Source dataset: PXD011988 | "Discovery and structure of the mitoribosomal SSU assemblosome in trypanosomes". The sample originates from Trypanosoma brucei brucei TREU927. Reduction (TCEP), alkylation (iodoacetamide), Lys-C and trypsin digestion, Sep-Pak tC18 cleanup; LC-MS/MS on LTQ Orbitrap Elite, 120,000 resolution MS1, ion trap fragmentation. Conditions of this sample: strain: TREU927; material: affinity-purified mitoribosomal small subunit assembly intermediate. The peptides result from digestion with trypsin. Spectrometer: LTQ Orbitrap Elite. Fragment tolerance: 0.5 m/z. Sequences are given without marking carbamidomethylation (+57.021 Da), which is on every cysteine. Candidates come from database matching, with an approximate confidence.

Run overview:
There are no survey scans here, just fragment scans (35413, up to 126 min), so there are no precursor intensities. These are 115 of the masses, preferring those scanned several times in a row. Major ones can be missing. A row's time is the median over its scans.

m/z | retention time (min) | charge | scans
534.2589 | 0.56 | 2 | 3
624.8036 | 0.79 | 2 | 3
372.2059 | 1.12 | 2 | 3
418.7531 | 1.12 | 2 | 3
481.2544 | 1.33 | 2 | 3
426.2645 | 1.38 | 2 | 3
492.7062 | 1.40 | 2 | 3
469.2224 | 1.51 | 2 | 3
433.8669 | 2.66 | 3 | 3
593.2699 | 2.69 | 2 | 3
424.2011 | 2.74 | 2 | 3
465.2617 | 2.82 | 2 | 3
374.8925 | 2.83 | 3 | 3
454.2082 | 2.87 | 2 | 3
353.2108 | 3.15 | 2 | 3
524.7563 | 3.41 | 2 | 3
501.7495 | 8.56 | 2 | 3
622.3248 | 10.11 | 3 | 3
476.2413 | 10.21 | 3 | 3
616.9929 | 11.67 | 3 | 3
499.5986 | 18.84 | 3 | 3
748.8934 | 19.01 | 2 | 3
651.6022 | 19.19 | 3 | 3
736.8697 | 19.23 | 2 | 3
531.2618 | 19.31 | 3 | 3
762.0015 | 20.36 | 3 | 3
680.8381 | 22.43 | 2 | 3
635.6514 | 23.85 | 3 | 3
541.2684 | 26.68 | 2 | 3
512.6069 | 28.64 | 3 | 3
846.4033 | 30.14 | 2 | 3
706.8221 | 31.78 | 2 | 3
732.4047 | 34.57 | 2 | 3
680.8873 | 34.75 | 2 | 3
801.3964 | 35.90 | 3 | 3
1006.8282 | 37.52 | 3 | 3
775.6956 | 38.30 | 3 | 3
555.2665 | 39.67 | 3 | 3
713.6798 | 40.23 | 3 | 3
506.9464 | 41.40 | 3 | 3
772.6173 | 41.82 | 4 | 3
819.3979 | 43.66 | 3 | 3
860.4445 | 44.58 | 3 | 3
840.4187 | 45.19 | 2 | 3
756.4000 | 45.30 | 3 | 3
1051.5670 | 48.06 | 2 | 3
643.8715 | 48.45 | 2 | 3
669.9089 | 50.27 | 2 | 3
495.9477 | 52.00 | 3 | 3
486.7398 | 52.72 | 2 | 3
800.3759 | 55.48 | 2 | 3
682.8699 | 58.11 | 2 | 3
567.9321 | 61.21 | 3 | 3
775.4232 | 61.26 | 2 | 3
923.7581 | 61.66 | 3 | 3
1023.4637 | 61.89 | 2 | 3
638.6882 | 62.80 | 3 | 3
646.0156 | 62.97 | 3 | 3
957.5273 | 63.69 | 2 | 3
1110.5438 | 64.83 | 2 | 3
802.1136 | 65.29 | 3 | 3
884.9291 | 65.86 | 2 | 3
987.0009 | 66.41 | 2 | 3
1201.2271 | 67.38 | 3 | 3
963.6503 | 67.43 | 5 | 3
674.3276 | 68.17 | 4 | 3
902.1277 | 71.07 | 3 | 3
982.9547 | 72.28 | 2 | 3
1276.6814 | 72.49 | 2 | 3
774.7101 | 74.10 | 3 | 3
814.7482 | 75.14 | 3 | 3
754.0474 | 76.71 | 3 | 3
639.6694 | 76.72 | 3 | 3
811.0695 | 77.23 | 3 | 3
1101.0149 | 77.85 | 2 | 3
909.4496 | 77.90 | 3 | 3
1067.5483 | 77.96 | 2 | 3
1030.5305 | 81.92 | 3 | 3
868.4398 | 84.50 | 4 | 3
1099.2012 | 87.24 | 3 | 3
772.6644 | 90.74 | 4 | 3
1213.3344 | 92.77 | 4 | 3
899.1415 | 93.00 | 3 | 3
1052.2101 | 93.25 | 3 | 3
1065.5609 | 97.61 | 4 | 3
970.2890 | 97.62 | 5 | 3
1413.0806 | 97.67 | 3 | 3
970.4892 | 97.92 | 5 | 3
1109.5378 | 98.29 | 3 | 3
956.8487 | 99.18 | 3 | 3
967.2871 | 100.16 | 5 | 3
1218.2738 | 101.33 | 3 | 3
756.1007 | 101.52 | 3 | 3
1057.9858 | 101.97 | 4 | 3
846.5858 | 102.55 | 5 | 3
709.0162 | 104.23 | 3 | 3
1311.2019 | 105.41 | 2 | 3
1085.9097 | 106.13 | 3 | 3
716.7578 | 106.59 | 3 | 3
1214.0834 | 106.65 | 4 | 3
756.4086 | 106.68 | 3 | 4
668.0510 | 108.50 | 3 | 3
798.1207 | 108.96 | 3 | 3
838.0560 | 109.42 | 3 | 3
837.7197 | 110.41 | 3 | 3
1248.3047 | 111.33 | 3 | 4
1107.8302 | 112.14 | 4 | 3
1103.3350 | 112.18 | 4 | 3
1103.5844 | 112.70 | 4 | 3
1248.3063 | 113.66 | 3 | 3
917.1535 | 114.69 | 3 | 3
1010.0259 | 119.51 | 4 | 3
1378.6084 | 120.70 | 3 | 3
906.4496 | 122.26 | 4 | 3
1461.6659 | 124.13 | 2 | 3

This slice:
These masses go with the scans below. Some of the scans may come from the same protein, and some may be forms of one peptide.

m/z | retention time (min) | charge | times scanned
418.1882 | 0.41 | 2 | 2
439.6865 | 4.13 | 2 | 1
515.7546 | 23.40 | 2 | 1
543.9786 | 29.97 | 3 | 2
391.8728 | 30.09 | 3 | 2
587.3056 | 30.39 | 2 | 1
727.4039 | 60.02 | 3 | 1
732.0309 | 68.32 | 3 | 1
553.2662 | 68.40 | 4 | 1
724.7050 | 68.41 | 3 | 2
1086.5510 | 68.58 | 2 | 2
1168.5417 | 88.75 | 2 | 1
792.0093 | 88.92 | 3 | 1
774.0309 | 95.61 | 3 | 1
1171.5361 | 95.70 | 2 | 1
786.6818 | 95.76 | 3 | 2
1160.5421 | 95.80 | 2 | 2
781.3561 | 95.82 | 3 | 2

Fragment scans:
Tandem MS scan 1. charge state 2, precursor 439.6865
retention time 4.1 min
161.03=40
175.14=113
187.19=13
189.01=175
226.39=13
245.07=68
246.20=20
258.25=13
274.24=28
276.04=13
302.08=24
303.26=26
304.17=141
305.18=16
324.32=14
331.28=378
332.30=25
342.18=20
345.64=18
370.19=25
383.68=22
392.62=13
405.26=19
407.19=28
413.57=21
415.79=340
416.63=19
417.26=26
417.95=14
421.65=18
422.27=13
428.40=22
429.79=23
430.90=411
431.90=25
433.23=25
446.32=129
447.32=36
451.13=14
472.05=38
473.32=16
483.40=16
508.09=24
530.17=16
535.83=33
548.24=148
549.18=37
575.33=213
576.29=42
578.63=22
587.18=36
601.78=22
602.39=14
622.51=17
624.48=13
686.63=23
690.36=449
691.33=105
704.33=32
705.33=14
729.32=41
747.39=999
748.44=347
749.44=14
Sequence: MGDEDGVR - almost certain
Protein: Uncharacterized protein (Tb06.4M18.330, Q584U8)
Ions assigned:
y_1: 175.14
b_2: 189.01
y_2: 274.24
b_3: 304.17
y_3: 331.28
parent-H2O++: 430.90
b_4: 433.23
y_4: 446.32
y_4 iso1: 447.32
b_5: 548.24
b_5 iso1: 549.18
y_5: 575.33
y_5 iso1: 576.29
b_6-H2O: 587.18
y_6: 690.36
y_6 iso1: 691.33
b_7: 704.33
b_7 iso1: 705.33
y_7-H2O: 729.32
y_7: 747.39
y_7 iso1: 748.44

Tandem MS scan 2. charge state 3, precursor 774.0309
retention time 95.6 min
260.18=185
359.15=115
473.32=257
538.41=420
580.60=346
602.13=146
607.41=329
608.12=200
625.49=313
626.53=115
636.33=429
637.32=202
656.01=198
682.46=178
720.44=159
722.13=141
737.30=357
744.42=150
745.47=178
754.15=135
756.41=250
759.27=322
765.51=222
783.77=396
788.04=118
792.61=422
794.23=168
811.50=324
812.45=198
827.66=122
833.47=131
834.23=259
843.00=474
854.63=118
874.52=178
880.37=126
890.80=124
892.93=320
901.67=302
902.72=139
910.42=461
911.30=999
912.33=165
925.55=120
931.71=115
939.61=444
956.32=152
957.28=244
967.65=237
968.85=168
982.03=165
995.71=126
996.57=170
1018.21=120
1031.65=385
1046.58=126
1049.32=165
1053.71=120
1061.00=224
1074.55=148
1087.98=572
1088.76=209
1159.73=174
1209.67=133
Sequence: DGWNYTPLFDTAQWSFMLK - almost certain
Protein: Uncharacterized protein (Tb06.4M18.330, Q584U8)
Ions assigned:
y_2: 260.18
b_3: 359.15
b_4: 473.32
y_4: 538.41
y_5: 625.49
y_5 iso1: 626.53
b_5: 636.33
b_5 iso1: 637.32
b_11++: 656.01
b_12-H2O++: 682.46
b_6-NH3: 720.44
b_6: 737.30
y_13++: 792.61
y_6: 811.50
y_6 iso1: 812.45
y_14++: 843.00
y_7: 939.61
y_17++: 1074.55
b_18++: 1087.98
b_10: 1209.67

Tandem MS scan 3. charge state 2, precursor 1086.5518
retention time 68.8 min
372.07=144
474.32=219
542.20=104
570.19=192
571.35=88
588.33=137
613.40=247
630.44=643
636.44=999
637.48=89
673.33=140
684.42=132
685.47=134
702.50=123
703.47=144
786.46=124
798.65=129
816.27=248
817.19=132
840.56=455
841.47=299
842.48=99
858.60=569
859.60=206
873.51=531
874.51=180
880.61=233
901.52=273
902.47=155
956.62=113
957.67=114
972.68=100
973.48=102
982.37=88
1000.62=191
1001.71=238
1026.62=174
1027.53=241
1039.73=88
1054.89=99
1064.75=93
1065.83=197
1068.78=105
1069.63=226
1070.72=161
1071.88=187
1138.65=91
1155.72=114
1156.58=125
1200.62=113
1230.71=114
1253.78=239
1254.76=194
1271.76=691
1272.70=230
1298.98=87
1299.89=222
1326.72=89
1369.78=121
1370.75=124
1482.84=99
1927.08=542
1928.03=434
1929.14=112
Sequence: AVLEEMLDVQADLDRVEAR - almost certain
Protein: Uncharacterized protein (Tb06.4M18.330, Q584U8)
Ions assigned:
y_4: 474.32
y_5-NH3: 613.40
y_5: 630.44
y_11++: 636.44
b_6: 673.33
b_7: 786.46
y_14++: 816.27
y_7-H2O: 840.56
y_7-H2O iso1: 841.47
y_7: 858.60
y_7 iso1: 859.60
a_8: 873.51
y_15++: 880.61
b_8: 901.52
b_8 iso1: 902.47
y_8-NH3: 956.62
y_8: 973.48
b_9: 1000.62
y_17++: 1001.71
y_9-H2O: 1026.62
y_11-H2O: 1253.78
y_11: 1271.76
y_11 iso1: 1272.70
y_12-NH3: 1369.78
y_12-NH3 iso1: 1370.75
y_13-NH3: 1482.84
b_17: 1927.08
b_17 iso1: 1928.03

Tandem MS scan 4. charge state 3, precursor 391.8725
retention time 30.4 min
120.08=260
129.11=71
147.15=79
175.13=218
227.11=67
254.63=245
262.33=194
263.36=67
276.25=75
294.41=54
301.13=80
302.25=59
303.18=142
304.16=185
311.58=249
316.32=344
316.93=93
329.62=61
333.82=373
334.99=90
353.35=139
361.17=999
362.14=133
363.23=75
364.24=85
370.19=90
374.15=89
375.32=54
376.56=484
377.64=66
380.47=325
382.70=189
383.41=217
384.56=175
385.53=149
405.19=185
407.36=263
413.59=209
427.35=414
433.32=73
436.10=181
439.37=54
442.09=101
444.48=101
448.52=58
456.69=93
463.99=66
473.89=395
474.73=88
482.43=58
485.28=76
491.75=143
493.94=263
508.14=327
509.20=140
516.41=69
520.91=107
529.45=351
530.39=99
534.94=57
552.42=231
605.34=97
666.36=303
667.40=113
Sequence: KYLFNFGER - almost certain
Protein: Uncharacterized protein (Tb06.4M18.330, Q584U8)
Ions assigned:
imm(F): 120.08
y_1: 175.13
y_4++: 254.63
y_2: 304.16
y_5++: 311.58
b_5++: 333.82
y_3: 361.17
y_3 iso1: 362.14
b_3: 405.19
b_6++: 407.36
y_4: 508.14
y_4 iso1: 509.20
b_5: 666.36
b_5 iso1: 667.40

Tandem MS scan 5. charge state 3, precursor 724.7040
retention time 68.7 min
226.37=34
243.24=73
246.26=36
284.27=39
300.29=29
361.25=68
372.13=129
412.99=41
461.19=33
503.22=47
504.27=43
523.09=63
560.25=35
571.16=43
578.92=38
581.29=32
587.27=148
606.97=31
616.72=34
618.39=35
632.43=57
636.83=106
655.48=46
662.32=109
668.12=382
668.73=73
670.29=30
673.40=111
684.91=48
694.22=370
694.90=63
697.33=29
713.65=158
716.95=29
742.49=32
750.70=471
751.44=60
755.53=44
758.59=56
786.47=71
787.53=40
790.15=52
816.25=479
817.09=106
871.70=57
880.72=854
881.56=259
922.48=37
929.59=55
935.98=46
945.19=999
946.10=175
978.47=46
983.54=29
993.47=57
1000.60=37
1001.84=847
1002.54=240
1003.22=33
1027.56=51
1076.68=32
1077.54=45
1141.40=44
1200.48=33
The same neutral mass as scan 3, in a different charge state and at about the same time. Recurring here: that scan's b_6, b_7, b_9, y_11++, y_14++, y_15++ and y_17++.
Sequence: AVLEEMLDVQADLDRVEAR - almost certain
Protein: Uncharacterized protein (Tb06.4M18.330, Q584U8)
Ions assigned:
y_2: 246.26
b_3: 284.27
y_10++ or y_15+++: 587.27
y_11++: 636.83
y_17+++: 668.12
b_6: 673.40
y_12++: 694.22
y_13++: 750.70
b_7: 786.47
b_7 iso1: 787.53
y_14++: 816.25
y_15++: 880.72
y_16++: 945.19
b_9: 1000.60
y_17++: 1001.84

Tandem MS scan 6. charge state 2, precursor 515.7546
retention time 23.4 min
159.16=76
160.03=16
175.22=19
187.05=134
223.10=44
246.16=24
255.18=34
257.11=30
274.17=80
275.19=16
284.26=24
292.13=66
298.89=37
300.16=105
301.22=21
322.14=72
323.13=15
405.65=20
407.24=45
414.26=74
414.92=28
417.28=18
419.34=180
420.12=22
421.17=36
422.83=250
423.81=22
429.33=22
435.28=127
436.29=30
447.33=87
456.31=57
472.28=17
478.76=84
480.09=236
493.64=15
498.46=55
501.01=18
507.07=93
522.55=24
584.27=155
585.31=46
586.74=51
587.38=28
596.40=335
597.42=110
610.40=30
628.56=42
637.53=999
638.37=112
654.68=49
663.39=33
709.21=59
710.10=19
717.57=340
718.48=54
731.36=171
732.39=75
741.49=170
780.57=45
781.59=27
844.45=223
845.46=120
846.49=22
Sequence: SVLFYCNK - more likely than not
Protein: Uncharacterized protein (Tb06.4M18.330, Q584U8), if the peptide is right
Ions assigned:
a_2: 159.16
b_2: 187.05
b_3: 300.16
a_4: 419.34
y_3: 421.17
y_6++: 422.83
b_4-H2O: 429.33
b_4: 447.33
parent-H2O++: 507.07
y_4: 584.27
y_4 iso1: 585.31
b_5: 610.40
y_5: 731.36
y_5 iso1: 732.39
y_6: 844.45
y_6 iso1: 845.46

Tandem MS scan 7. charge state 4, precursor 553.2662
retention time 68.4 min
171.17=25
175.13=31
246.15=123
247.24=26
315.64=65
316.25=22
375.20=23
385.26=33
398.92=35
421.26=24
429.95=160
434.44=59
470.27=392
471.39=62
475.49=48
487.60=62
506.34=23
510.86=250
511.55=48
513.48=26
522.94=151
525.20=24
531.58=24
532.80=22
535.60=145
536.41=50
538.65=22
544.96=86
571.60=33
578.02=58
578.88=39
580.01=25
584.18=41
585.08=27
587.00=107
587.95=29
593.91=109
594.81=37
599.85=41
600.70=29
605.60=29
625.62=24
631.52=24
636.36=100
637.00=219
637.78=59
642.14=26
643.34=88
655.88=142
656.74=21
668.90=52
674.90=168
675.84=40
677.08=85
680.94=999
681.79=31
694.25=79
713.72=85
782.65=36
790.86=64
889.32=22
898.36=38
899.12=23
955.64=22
Relative to scan 5, this peptide measures about 37.95 Da heavier. Shared peaks include scan 5's y_2 and y_11++. Moved by the same mass, divided by the ion's charge: that scan's y_17+++ to 680.94.
Sequence: AVLEEMLDVQADLDRVEAR with a calcium ion in place of two protons (+37.947 Da) (unlocalised) - highly likely
Protein: Uncharacterized protein (Tb06.4M18.330, Q584U8)
Ions assigned:
b_2: 171.17
y_1: 175.13
y_2: 246.15
y_3: 375.20
y_7++: 429.95
b_8++: 470.27
b_9-H2O++: 510.86
y_9++: 522.94
y_10++: 587.00
y_11++: 636.36
y_16+++: 643.34
b_12++: 677.08
y_17+++: 680.94
y_18+++: 713.72

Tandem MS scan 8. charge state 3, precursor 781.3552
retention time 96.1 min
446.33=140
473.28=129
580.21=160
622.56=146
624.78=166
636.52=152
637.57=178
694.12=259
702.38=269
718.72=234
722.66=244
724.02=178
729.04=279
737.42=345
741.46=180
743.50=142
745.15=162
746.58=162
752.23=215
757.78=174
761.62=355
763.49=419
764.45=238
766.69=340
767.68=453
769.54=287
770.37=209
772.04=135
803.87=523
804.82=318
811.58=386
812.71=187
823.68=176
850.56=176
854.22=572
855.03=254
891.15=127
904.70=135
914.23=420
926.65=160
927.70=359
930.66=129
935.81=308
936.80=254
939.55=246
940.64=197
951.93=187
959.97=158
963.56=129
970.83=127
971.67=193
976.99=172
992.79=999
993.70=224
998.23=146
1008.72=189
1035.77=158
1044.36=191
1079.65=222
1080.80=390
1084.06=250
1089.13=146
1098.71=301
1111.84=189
Sequence: DGWNYTPLFDTAQWSFMLK and a sodium ion in place of a proton (+21.982 Da), position not fixed by the fragments - about even
Protein: Uncharacterized protein (Tb06.4M18.330, Q584U8), if the peptide is right
Ions assigned:
b_4: 473.28
b_12++: 702.38
b_6: 737.42
b_13++: 766.69
y_13++: 803.87
y_6: 811.58
y_6 iso1: 812.71
y_14++: 854.22
y_15++: 935.81
y_7: 939.55
y_16++: 992.79
b_18++: 1098.71
y_9: 1111.84

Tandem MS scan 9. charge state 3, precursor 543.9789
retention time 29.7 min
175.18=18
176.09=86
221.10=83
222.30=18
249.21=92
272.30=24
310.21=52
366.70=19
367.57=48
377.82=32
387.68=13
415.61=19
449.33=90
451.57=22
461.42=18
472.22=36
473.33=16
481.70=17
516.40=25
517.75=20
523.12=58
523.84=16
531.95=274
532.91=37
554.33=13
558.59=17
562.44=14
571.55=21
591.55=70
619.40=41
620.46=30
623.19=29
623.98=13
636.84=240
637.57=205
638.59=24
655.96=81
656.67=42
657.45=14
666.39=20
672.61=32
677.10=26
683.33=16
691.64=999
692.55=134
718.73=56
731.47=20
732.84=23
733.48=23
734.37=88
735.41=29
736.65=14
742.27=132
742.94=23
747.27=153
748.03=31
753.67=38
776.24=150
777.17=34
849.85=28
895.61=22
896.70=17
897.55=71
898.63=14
Sequence: FTAEGATAKPPLSLVK - almost certain
Protein: Uncharacterized protein (Tb06.4M18.330, Q584U8)
Ions assigned:
a_2: 221.10
b_2: 249.21
b_4: 449.33
y_12++: 591.55
y_13++: 655.96
y_14++: 691.64
y_15++: 742.27
y_7: 753.67

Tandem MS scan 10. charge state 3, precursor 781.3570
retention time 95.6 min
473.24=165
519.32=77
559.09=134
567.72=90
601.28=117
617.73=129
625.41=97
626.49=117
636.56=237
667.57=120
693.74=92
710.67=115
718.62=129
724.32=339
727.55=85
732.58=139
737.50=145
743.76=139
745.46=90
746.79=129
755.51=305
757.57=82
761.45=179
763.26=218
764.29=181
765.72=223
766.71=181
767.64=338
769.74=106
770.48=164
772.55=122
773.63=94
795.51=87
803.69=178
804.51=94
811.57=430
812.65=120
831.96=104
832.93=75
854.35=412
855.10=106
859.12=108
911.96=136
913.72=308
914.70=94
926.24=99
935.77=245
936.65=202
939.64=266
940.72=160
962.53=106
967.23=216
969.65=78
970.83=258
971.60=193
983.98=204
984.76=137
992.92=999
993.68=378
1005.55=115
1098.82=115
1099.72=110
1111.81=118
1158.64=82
Sequence: no peptide assigned

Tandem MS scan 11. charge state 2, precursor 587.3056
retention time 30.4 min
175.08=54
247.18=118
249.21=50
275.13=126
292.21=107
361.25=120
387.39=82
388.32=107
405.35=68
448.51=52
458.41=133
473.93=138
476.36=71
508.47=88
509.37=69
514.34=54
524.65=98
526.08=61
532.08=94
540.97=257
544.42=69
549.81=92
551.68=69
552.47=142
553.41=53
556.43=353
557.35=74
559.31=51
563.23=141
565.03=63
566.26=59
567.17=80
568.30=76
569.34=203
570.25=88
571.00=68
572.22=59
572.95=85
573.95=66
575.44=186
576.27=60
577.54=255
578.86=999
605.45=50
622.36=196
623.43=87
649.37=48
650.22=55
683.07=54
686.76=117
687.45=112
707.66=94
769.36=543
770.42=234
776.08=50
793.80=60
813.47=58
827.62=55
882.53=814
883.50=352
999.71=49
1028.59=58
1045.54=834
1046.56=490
Same neutral mass as scan 4, at another charge and at about the same time. Recurring here: scan 4's b_3, y_1 and y_3.
Sequence: KYLFNFGER - almost certain
Protein: Uncharacterized protein (Tb06.4M18.330, Q584U8)
Ions assigned:
y_1: 175.08
b_2-NH3: 275.13
b_2: 292.21
y_3: 361.25
b_3-H2O: 387.39
b_3-NH3: 388.32
b_3: 405.35
b_4: 552.47
b_4 iso1: 553.41
y_5: 622.36
y_5 iso1: 623.43
b_5-NH3: 649.37
y_6: 769.36
y_6 iso1: 770.42
b_6: 813.47
y_7: 882.53
y_7 iso1: 883.50
y_8-NH3: 1028.59
y_8: 1045.54
y_8 iso1: 1046.56

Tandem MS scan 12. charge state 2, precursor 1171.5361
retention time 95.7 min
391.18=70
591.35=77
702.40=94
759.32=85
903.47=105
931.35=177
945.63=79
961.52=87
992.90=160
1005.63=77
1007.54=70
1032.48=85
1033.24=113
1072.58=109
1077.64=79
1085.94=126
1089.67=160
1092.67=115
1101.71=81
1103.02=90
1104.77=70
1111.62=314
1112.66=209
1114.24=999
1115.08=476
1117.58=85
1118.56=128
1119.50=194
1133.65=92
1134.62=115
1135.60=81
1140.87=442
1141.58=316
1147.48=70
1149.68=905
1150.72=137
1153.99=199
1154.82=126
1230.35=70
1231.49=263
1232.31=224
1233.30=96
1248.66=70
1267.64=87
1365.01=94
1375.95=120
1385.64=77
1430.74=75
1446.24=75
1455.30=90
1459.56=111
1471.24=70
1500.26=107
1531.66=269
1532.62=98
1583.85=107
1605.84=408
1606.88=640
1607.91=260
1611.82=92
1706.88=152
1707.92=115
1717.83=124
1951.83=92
Sequence: none found

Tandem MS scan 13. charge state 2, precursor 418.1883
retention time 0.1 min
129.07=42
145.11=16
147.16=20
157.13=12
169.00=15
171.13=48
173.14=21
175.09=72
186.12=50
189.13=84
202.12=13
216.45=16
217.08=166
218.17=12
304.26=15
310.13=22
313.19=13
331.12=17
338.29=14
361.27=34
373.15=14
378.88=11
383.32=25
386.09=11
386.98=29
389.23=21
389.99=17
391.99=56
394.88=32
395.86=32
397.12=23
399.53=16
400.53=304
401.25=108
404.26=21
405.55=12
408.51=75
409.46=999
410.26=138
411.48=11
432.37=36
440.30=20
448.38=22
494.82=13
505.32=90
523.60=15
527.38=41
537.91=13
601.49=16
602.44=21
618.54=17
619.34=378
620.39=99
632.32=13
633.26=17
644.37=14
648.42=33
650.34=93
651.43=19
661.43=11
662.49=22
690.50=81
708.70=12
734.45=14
Sequence: TDNSGWR - more likely than not
Protein: Uncharacterized protein (Tb06.4M18.330, Q584U8), if the peptide is right
Ions assigned:
y_1: 175.09
a_2: 189.13
b_2: 217.08
y_2: 361.27
y_3-NH3 or b_4-NH3: 401.25
parent-H2O++: 409.46
y_4: 505.32
y_5: 619.34
y_5 iso1: 620.39

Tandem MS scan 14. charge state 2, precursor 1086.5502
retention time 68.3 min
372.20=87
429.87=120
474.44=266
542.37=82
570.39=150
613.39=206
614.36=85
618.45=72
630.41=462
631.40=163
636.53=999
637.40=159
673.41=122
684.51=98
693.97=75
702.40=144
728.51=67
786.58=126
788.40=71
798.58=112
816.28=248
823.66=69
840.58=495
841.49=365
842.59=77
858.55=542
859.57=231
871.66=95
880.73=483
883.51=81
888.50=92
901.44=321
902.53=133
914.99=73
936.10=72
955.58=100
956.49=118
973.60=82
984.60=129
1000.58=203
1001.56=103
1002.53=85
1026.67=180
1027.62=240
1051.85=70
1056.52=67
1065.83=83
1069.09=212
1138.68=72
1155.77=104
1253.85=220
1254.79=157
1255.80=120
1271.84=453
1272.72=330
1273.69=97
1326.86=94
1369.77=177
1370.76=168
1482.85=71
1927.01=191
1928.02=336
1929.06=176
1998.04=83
The same precursor as scan 3. Shared peaks include that scan's y_4, y_5, y_7, y_8, y_11, y_11++, y_14++ and y_15++.
Sequence: AVLEEMLDVQADLDRVEAR - almost certain
Protein: Uncharacterized protein (Tb06.4M18.330, Q584U8)
Ions assigned:
y_4: 474.44
b_5: 542.37
y_5-NH3: 613.39
y_5-NH3 iso1: 614.36
y_5: 630.41
y_5 iso1: 631.40
y_11++: 636.53
b_6: 673.41
y_12++: 693.97
y_6-NH3: 728.51
b_7: 786.58
y_14++: 816.28
y_7: 858.55
y_7 iso1: 859.57
y_15-H2O++: 871.66
y_15++: 880.73
b_8-H2O: 883.51
b_8: 901.44
b_8 iso1: 902.53
y_16-H2O++: 936.10
y_8-H2O: 955.58
y_8-NH3: 956.49
y_8: 973.60
b_9: 1000.58
b_9 iso1: 1001.56
y_9-H2O: 1026.67
y_9-NH3: 1027.62
y_11: 1271.84
y_11 iso1: 1272.72
y_12-NH3: 1369.77
y_12-NH3 iso1: 1370.76
y_13-NH3: 1482.85
b_17: 1927.01
b_18: 1998.04

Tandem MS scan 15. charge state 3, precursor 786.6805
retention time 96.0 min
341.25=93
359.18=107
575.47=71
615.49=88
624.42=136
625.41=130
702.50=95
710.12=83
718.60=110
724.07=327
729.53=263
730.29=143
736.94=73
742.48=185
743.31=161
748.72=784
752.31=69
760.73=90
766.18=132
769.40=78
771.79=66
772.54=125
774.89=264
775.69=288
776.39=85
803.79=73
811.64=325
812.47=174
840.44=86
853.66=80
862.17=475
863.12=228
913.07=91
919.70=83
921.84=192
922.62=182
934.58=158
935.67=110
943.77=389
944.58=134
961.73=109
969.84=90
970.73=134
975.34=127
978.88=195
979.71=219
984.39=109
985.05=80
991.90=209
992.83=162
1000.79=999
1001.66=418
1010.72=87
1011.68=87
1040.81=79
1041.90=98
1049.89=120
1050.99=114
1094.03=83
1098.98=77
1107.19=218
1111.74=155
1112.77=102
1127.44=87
Sequence: DGWNYTPLFDTAQWSFMLK + a potassium ion in place of a proton (+37.956 Da) (site open) - highly likely
Protein: Uncharacterized protein (Tb06.4M18.330, Q584U8)
Ions assigned:
b_3: 359.18
y_13++ or y_6: 811.64
y_14++: 862.17
y_15++: 943.77
b_16++: 984.39
y_16++: 1000.79
b_17-H2O++: 1040.81
b_17++: 1049.89
y_9: 1111.74
y_9 iso1: 1112.77

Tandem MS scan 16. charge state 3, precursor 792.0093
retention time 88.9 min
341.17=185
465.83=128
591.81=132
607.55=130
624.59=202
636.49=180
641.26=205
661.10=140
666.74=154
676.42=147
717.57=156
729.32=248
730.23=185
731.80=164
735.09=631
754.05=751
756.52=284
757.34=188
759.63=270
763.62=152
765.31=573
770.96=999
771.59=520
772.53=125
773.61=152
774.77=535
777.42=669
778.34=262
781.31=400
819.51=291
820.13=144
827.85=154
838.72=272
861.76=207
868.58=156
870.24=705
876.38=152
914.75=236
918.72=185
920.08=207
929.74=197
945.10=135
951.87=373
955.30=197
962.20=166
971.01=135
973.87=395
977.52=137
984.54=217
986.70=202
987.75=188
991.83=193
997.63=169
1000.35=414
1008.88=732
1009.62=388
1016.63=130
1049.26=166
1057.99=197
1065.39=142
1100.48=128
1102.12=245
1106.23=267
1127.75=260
Against scan 15, the neutral mass is about 15.99 Da heavier. Shared peaks include scan 15's b_16++. Moved by the same mass, divided by the ion's charge: that scan's b_17++ to 1057.99, y_9 to 1127.75, y_14++ to 870.24, y_15++ to 951.87, y_16++ to 1008.88.
Sequence: DGWNYTPLFDTAQWSFM(ox)LK, carrying a calcium ion in place of two protons (+37.947 Da) at an undetermined site - highly likely
Protein: Uncharacterized protein (Tb06.4M18.330, Q584U8)
Ions assigned:
b_3-H2O: 341.17
y_5: 641.26
b_13-H2O++: 765.31
y_12++: 770.96
b_13++: 774.77
y_13++: 819.51
y_14++: 870.24
y_15++: 951.87
y_7: 955.30
b_16++: 984.54
y_16++: 1008.88
b_17++: 1057.99
y_9: 1127.75

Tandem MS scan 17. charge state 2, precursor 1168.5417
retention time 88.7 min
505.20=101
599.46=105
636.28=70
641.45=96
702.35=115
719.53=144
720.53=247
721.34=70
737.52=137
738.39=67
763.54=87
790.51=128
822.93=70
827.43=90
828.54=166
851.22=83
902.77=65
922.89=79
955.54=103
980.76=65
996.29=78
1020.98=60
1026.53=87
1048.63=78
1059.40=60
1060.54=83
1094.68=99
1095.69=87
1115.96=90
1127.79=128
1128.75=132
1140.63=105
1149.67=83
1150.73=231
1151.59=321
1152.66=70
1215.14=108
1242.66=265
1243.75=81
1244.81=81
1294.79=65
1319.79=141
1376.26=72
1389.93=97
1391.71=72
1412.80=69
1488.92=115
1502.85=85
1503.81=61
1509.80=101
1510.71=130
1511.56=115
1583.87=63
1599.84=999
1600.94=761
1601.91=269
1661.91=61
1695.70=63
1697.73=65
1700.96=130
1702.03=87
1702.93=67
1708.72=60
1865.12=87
Compared with scan 2, this peptide measures about 16.00 Da heavier. The peaks in common include scan 2's b_5 and b_6. Shifted by that mass, divided by the ion's charge: that scan's y_5 to 641.45, y_6 to 827.43, y_7 to 955.54, y_14++ to 851.22.
Sequence: DGWNYTPLFDTAQWSFM(ox)LK - almost certain
Protein: Uncharacterized protein (Tb06.4M18.330, Q584U8)
Ions assigned:
b_5: 636.28
y_5: 641.45
b_6-H2O: 719.53
b_6: 737.52
b_6 iso1: 738.39
y_6: 827.43
y_14++: 851.22
y_7: 955.54
y_16-H2O++: 980.76
y_8: 1026.53
b_9: 1094.68
b_9 iso1: 1095.69
y_9: 1127.79
y_10: 1242.66
y_10 iso1: 1243.75
y_11: 1389.93
y_12: 1502.85
y_12 iso1: 1503.81
b_13: 1509.80
y_13: 1599.84
y_13 iso1: 1600.94
y_14: 1700.96
y_14 iso1: 1702.03

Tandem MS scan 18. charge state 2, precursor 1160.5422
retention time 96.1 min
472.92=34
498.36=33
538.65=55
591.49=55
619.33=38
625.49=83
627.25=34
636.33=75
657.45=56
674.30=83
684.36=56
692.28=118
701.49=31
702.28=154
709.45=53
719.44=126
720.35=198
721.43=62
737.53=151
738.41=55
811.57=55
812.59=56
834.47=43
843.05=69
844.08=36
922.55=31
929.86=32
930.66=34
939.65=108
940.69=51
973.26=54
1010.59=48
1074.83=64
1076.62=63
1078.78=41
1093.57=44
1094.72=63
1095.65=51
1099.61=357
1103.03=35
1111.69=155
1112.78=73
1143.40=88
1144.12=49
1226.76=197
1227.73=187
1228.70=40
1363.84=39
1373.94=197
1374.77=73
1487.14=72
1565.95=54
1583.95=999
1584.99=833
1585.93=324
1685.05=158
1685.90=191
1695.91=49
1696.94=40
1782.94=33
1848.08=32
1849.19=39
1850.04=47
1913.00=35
Same neutral mass as scan 2, at another charge and at about the same time. The peaks in common include that scan's b_5, b_6, y_5, y_6, y_7, y_14++ and y_17++.
Sequence: DGWNYTPLFDTAQWSFMLK - almost certain
Protein: Uncharacterized protein (Tb06.4M18.330, Q584U8)
Ions assigned:
b_5-NH3: 619.33
y_5: 625.49
b_5: 636.33
a_6: 709.45
b_6-H2O: 719.44
b_6-NH3: 720.35
b_6-NH3 iso1: 721.43
b_6: 737.53
b_6 iso1: 738.41
y_6: 811.57
b_7: 834.47
y_14++: 843.05
y_7-NH3: 922.55
b_8-NH3: 930.66
y_7: 939.65
y_7 iso1: 940.69
y_8: 1010.59
y_17++: 1074.83
b_9-H2O: 1076.62
y_9: 1111.69
y_9 iso1: 1112.78
y_10: 1226.76
y_10 iso1: 1227.73
b_12-H2O: 1363.84
y_11: 1373.94
y_11 iso1: 1374.77
y_13-H2O: 1565.95
y_13: 1583.95
y_13 iso1: 1584.99
y_14: 1685.05
y_14 iso1: 1685.90
b_14: 1695.91
b_14 iso1: 1696.94
b_15: 1782.94
y_15: 1848.08
y_15 iso1: 1849.19
b_16-NH3: 1913.00

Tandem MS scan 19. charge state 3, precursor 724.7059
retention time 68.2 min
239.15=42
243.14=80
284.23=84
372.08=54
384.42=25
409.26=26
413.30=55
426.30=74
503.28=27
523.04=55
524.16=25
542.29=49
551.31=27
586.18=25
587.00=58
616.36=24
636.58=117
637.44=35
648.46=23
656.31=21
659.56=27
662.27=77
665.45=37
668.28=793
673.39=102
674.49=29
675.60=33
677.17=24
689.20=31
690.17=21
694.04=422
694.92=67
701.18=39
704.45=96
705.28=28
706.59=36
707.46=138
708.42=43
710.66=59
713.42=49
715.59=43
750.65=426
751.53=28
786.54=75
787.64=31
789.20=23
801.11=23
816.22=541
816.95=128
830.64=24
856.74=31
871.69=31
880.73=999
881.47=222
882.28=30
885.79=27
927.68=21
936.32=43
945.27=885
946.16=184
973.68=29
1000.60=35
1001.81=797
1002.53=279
Same precursor as scan 5. Recurring here: that scan's y_11++, y_12++, y_13++, y_14++, y_15++, y_16++, y_17++ and y_17+++.
Sequence: AVLEEMLDVQADLDRVEAR - almost certain
Protein: Uncharacterized protein (Tb06.4M18.330, Q584U8)
Ions assigned:
b_3: 284.23
b_4: 413.30
y_9++: 523.04
b_5: 542.29
y_10++: 587.00
y_11++: 636.58
y_17+++: 668.28
b_6: 673.39
b_6 iso1: 674.49
y_12++: 694.04
y_13++: 750.65
b_7: 786.54
b_7 iso1: 787.64
y_14++: 816.22
y_15++: 880.73
y_16++: 945.27
y_8: 973.68
b_9: 1000.60
y_17++: 1001.81

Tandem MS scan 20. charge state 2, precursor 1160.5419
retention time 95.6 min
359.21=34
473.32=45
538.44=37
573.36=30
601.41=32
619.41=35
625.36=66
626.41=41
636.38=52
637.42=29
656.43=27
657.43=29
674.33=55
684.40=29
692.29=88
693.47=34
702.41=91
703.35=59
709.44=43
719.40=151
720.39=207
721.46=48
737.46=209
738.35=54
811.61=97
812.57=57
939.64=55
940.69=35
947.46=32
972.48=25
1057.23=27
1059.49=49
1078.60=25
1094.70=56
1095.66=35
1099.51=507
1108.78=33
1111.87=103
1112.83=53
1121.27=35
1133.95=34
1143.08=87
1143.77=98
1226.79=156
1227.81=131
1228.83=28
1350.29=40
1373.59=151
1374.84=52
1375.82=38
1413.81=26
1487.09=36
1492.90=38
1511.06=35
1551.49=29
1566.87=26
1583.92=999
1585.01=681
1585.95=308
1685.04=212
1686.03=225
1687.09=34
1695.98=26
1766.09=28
The same precursor as scan 18. Shared peaks include that scan's b_14, y_5, y_6, y_7, y_9, y_10, y_13 and y_14.
Sequence: DGWNYTPLFDTAQWSFMLK - almost certain
Protein: Uncharacterized protein (Tb06.4M18.330, Q584U8)
Ions assigned:
b_3: 359.21
b_4: 473.32
y_4: 538.44
b_5-NH3: 619.41
y_5: 625.36
b_5: 636.38
b_5 iso1: 637.42
a_6: 709.44
b_6-H2O: 719.40
b_6-NH3: 720.39
b_6-NH3 iso1: 721.46
b_6: 737.46
b_6 iso1: 738.35
y_6: 811.61
y_6 iso1: 812.57
y_7: 939.64
y_7 iso1: 940.69
b_8: 947.46
y_9: 1111.87
y_9 iso1: 1112.83
y_10: 1226.79
y_10 iso1: 1227.81
b_13-NH3: 1492.90
y_13-NH3: 1566.87
y_13: 1583.92
y_13 iso1: 1585.01
y_14: 1685.04
y_14 iso1: 1686.03
b_14: 1695.98

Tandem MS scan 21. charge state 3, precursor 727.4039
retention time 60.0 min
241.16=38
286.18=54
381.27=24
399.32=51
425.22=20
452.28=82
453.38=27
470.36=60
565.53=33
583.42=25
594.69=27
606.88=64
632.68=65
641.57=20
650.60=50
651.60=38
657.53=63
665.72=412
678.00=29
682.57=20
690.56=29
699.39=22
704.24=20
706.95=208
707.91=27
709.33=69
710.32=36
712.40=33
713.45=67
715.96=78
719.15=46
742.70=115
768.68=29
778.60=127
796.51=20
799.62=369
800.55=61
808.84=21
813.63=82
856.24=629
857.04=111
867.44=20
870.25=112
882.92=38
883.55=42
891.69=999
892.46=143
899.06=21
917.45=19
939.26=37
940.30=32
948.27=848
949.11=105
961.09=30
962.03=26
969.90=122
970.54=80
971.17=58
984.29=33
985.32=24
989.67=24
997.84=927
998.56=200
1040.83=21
Sequence: SVVIALNAVTNADVYEFVKK - almost certain
Protein: Uncharacterized protein (Tb06.4M18.330, Q584U8)
Ions assigned:
b_3: 286.18
b_4-H2O: 381.27
b_4: 399.32
b_5-H2O: 452.28
b_5-H2O iso1: 453.38
b_5: 470.36
b_6: 583.42
y_10++: 606.88
y_11++: 657.53
y_18+++: 665.72
y_12++: 706.95
y_13++: 742.70
y_14++: 799.62
y_6: 813.63
y_15++: 856.24
b_9: 867.44
y_16++: 891.69
y_17++: 948.27
y_18++: 997.84

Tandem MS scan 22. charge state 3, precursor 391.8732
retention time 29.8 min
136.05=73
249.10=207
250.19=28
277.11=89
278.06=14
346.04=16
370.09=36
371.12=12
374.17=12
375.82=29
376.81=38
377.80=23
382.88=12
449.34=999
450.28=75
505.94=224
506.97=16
Sequence: YLFNFGERK - highly likely
Protein: Uncharacterized protein (Tb06.4M18.330, Q584U8)
Ions assigned:
a_2: 249.10
b_2: 277.11
y_6++: 375.82
y_7++: 449.34
y_8++: 505.94

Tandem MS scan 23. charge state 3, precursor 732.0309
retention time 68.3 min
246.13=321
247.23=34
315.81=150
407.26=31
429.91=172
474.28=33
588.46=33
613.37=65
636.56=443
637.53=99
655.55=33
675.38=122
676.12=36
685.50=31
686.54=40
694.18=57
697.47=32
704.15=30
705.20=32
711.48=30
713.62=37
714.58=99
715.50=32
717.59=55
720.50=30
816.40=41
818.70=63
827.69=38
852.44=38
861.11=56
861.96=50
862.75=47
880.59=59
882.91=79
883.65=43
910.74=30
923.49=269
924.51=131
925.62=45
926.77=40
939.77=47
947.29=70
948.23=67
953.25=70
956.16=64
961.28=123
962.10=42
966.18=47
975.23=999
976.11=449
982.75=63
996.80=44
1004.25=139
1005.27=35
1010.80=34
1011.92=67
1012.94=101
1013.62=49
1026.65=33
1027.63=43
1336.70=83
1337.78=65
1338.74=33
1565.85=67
Against scan 19, the neutral mass is about 21.97 Da heavier. Shared peaks include scan 19's y_11++, y_12++ and y_15++. Moved by the same mass, divided by the ion's charge: that scan's y_16++ to 956.16, y_17++ to 1012.94, y_17+++ to 675.38.
Sequence: AVLEEMLDVQADLDRVEAR, carrying a sodium ion in place of a proton (+21.982 Da) at an undetermined site - highly likely
Protein: Uncharacterized protein (Tb06.4M18.330, Q584U8)
Ions assigned:
y_2: 246.13
y_5++: 315.81
y_7++: 429.91
y_4: 474.28
y_5-NH3: 613.37
y_11++: 636.56
y_17+++: 675.38
y_12++: 694.18
b_15++: 861.11
y_15++: 880.59
b_16++: 910.74
b_8: 923.49
b_8 iso1: 924.51
y_16++: 956.16
b_17++: 975.23
b_18++: 1010.80
y_17++: 1012.94
b_12: 1336.70
b_12 iso1: 1337.78

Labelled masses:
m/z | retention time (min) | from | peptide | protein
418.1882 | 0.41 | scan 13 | TDNSGWR (uncertain) | Tb06.4M18.330, if the peptide is right
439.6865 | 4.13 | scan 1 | MGDEDGVR | Tb06.4M18.330
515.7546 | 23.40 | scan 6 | SVLFYCNK (uncertain) | Tb06.4M18.330, if the peptide is right
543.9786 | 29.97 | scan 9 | FTAEGATAKPPLSLVK | Tb06.4M18.330
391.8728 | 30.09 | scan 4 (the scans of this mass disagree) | KYLFNFGER | Tb06.4M18.330
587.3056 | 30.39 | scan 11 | KYLFNFGER | Tb06.4M18.330
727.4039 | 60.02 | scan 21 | SVVIALNAVTNADVYEFVKK | Tb06.4M18.330
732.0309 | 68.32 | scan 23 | AVLEEMLDVQADLDRVEAR with a sodium ion in place of a proton (+21.982 Da) (unlocalised) | Tb06.4M18.330
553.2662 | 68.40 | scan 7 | AVLEEMLDVQADLDRVEAR and a calcium ion in place of two protons (+37.947 Da), position not fixed by the fragments | Tb06.4M18.330
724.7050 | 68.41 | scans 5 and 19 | AVLEEMLDVQADLDRVEAR | Tb06.4M18.330
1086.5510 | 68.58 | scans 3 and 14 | AVLEEMLDVQADLDRVEAR | Tb06.4M18.330
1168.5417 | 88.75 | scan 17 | DGWNYTPLFDTAQWSFM(ox)LK | Tb06.4M18.330
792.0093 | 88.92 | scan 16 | DGWNYTPLFDTAQWSFM(ox)LK + a calcium ion in place of two protons (+37.947 Da) (site open) | Tb06.4M18.330
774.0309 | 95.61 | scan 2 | DGWNYTPLFDTAQWSFMLK | Tb06.4M18.330
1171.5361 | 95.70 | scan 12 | unlabelled | -
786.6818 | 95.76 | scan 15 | DGWNYTPLFDTAQWSFMLK with a potassium ion in place of a proton (+37.956 Da) (unlocalised) | Tb06.4M18.330
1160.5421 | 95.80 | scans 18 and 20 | DGWNYTPLFDTAQWSFMLK | Tb06.4M18.330
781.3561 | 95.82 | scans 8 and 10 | DGWNYTPLFDTAQWSFMLK, carrying a sodium ion in place of a proton (+21.982 Da) at an undetermined site (only a guess) | Tb06.4M18.330, if the peptide is right

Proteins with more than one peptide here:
- Scans 1, 2, 3, 4, 5, 7, 9, 11, 14, 15, 16, 17, 18, 19, 20, 21, 22 and 23: 7 peptides of Uncharacterized protein (Tb06.4M18.330, Q584U8). These scans cover residues 148-163, 187-205 and 210-265 of its 396 residues. Scans 6, 8 and 13 may belong here too.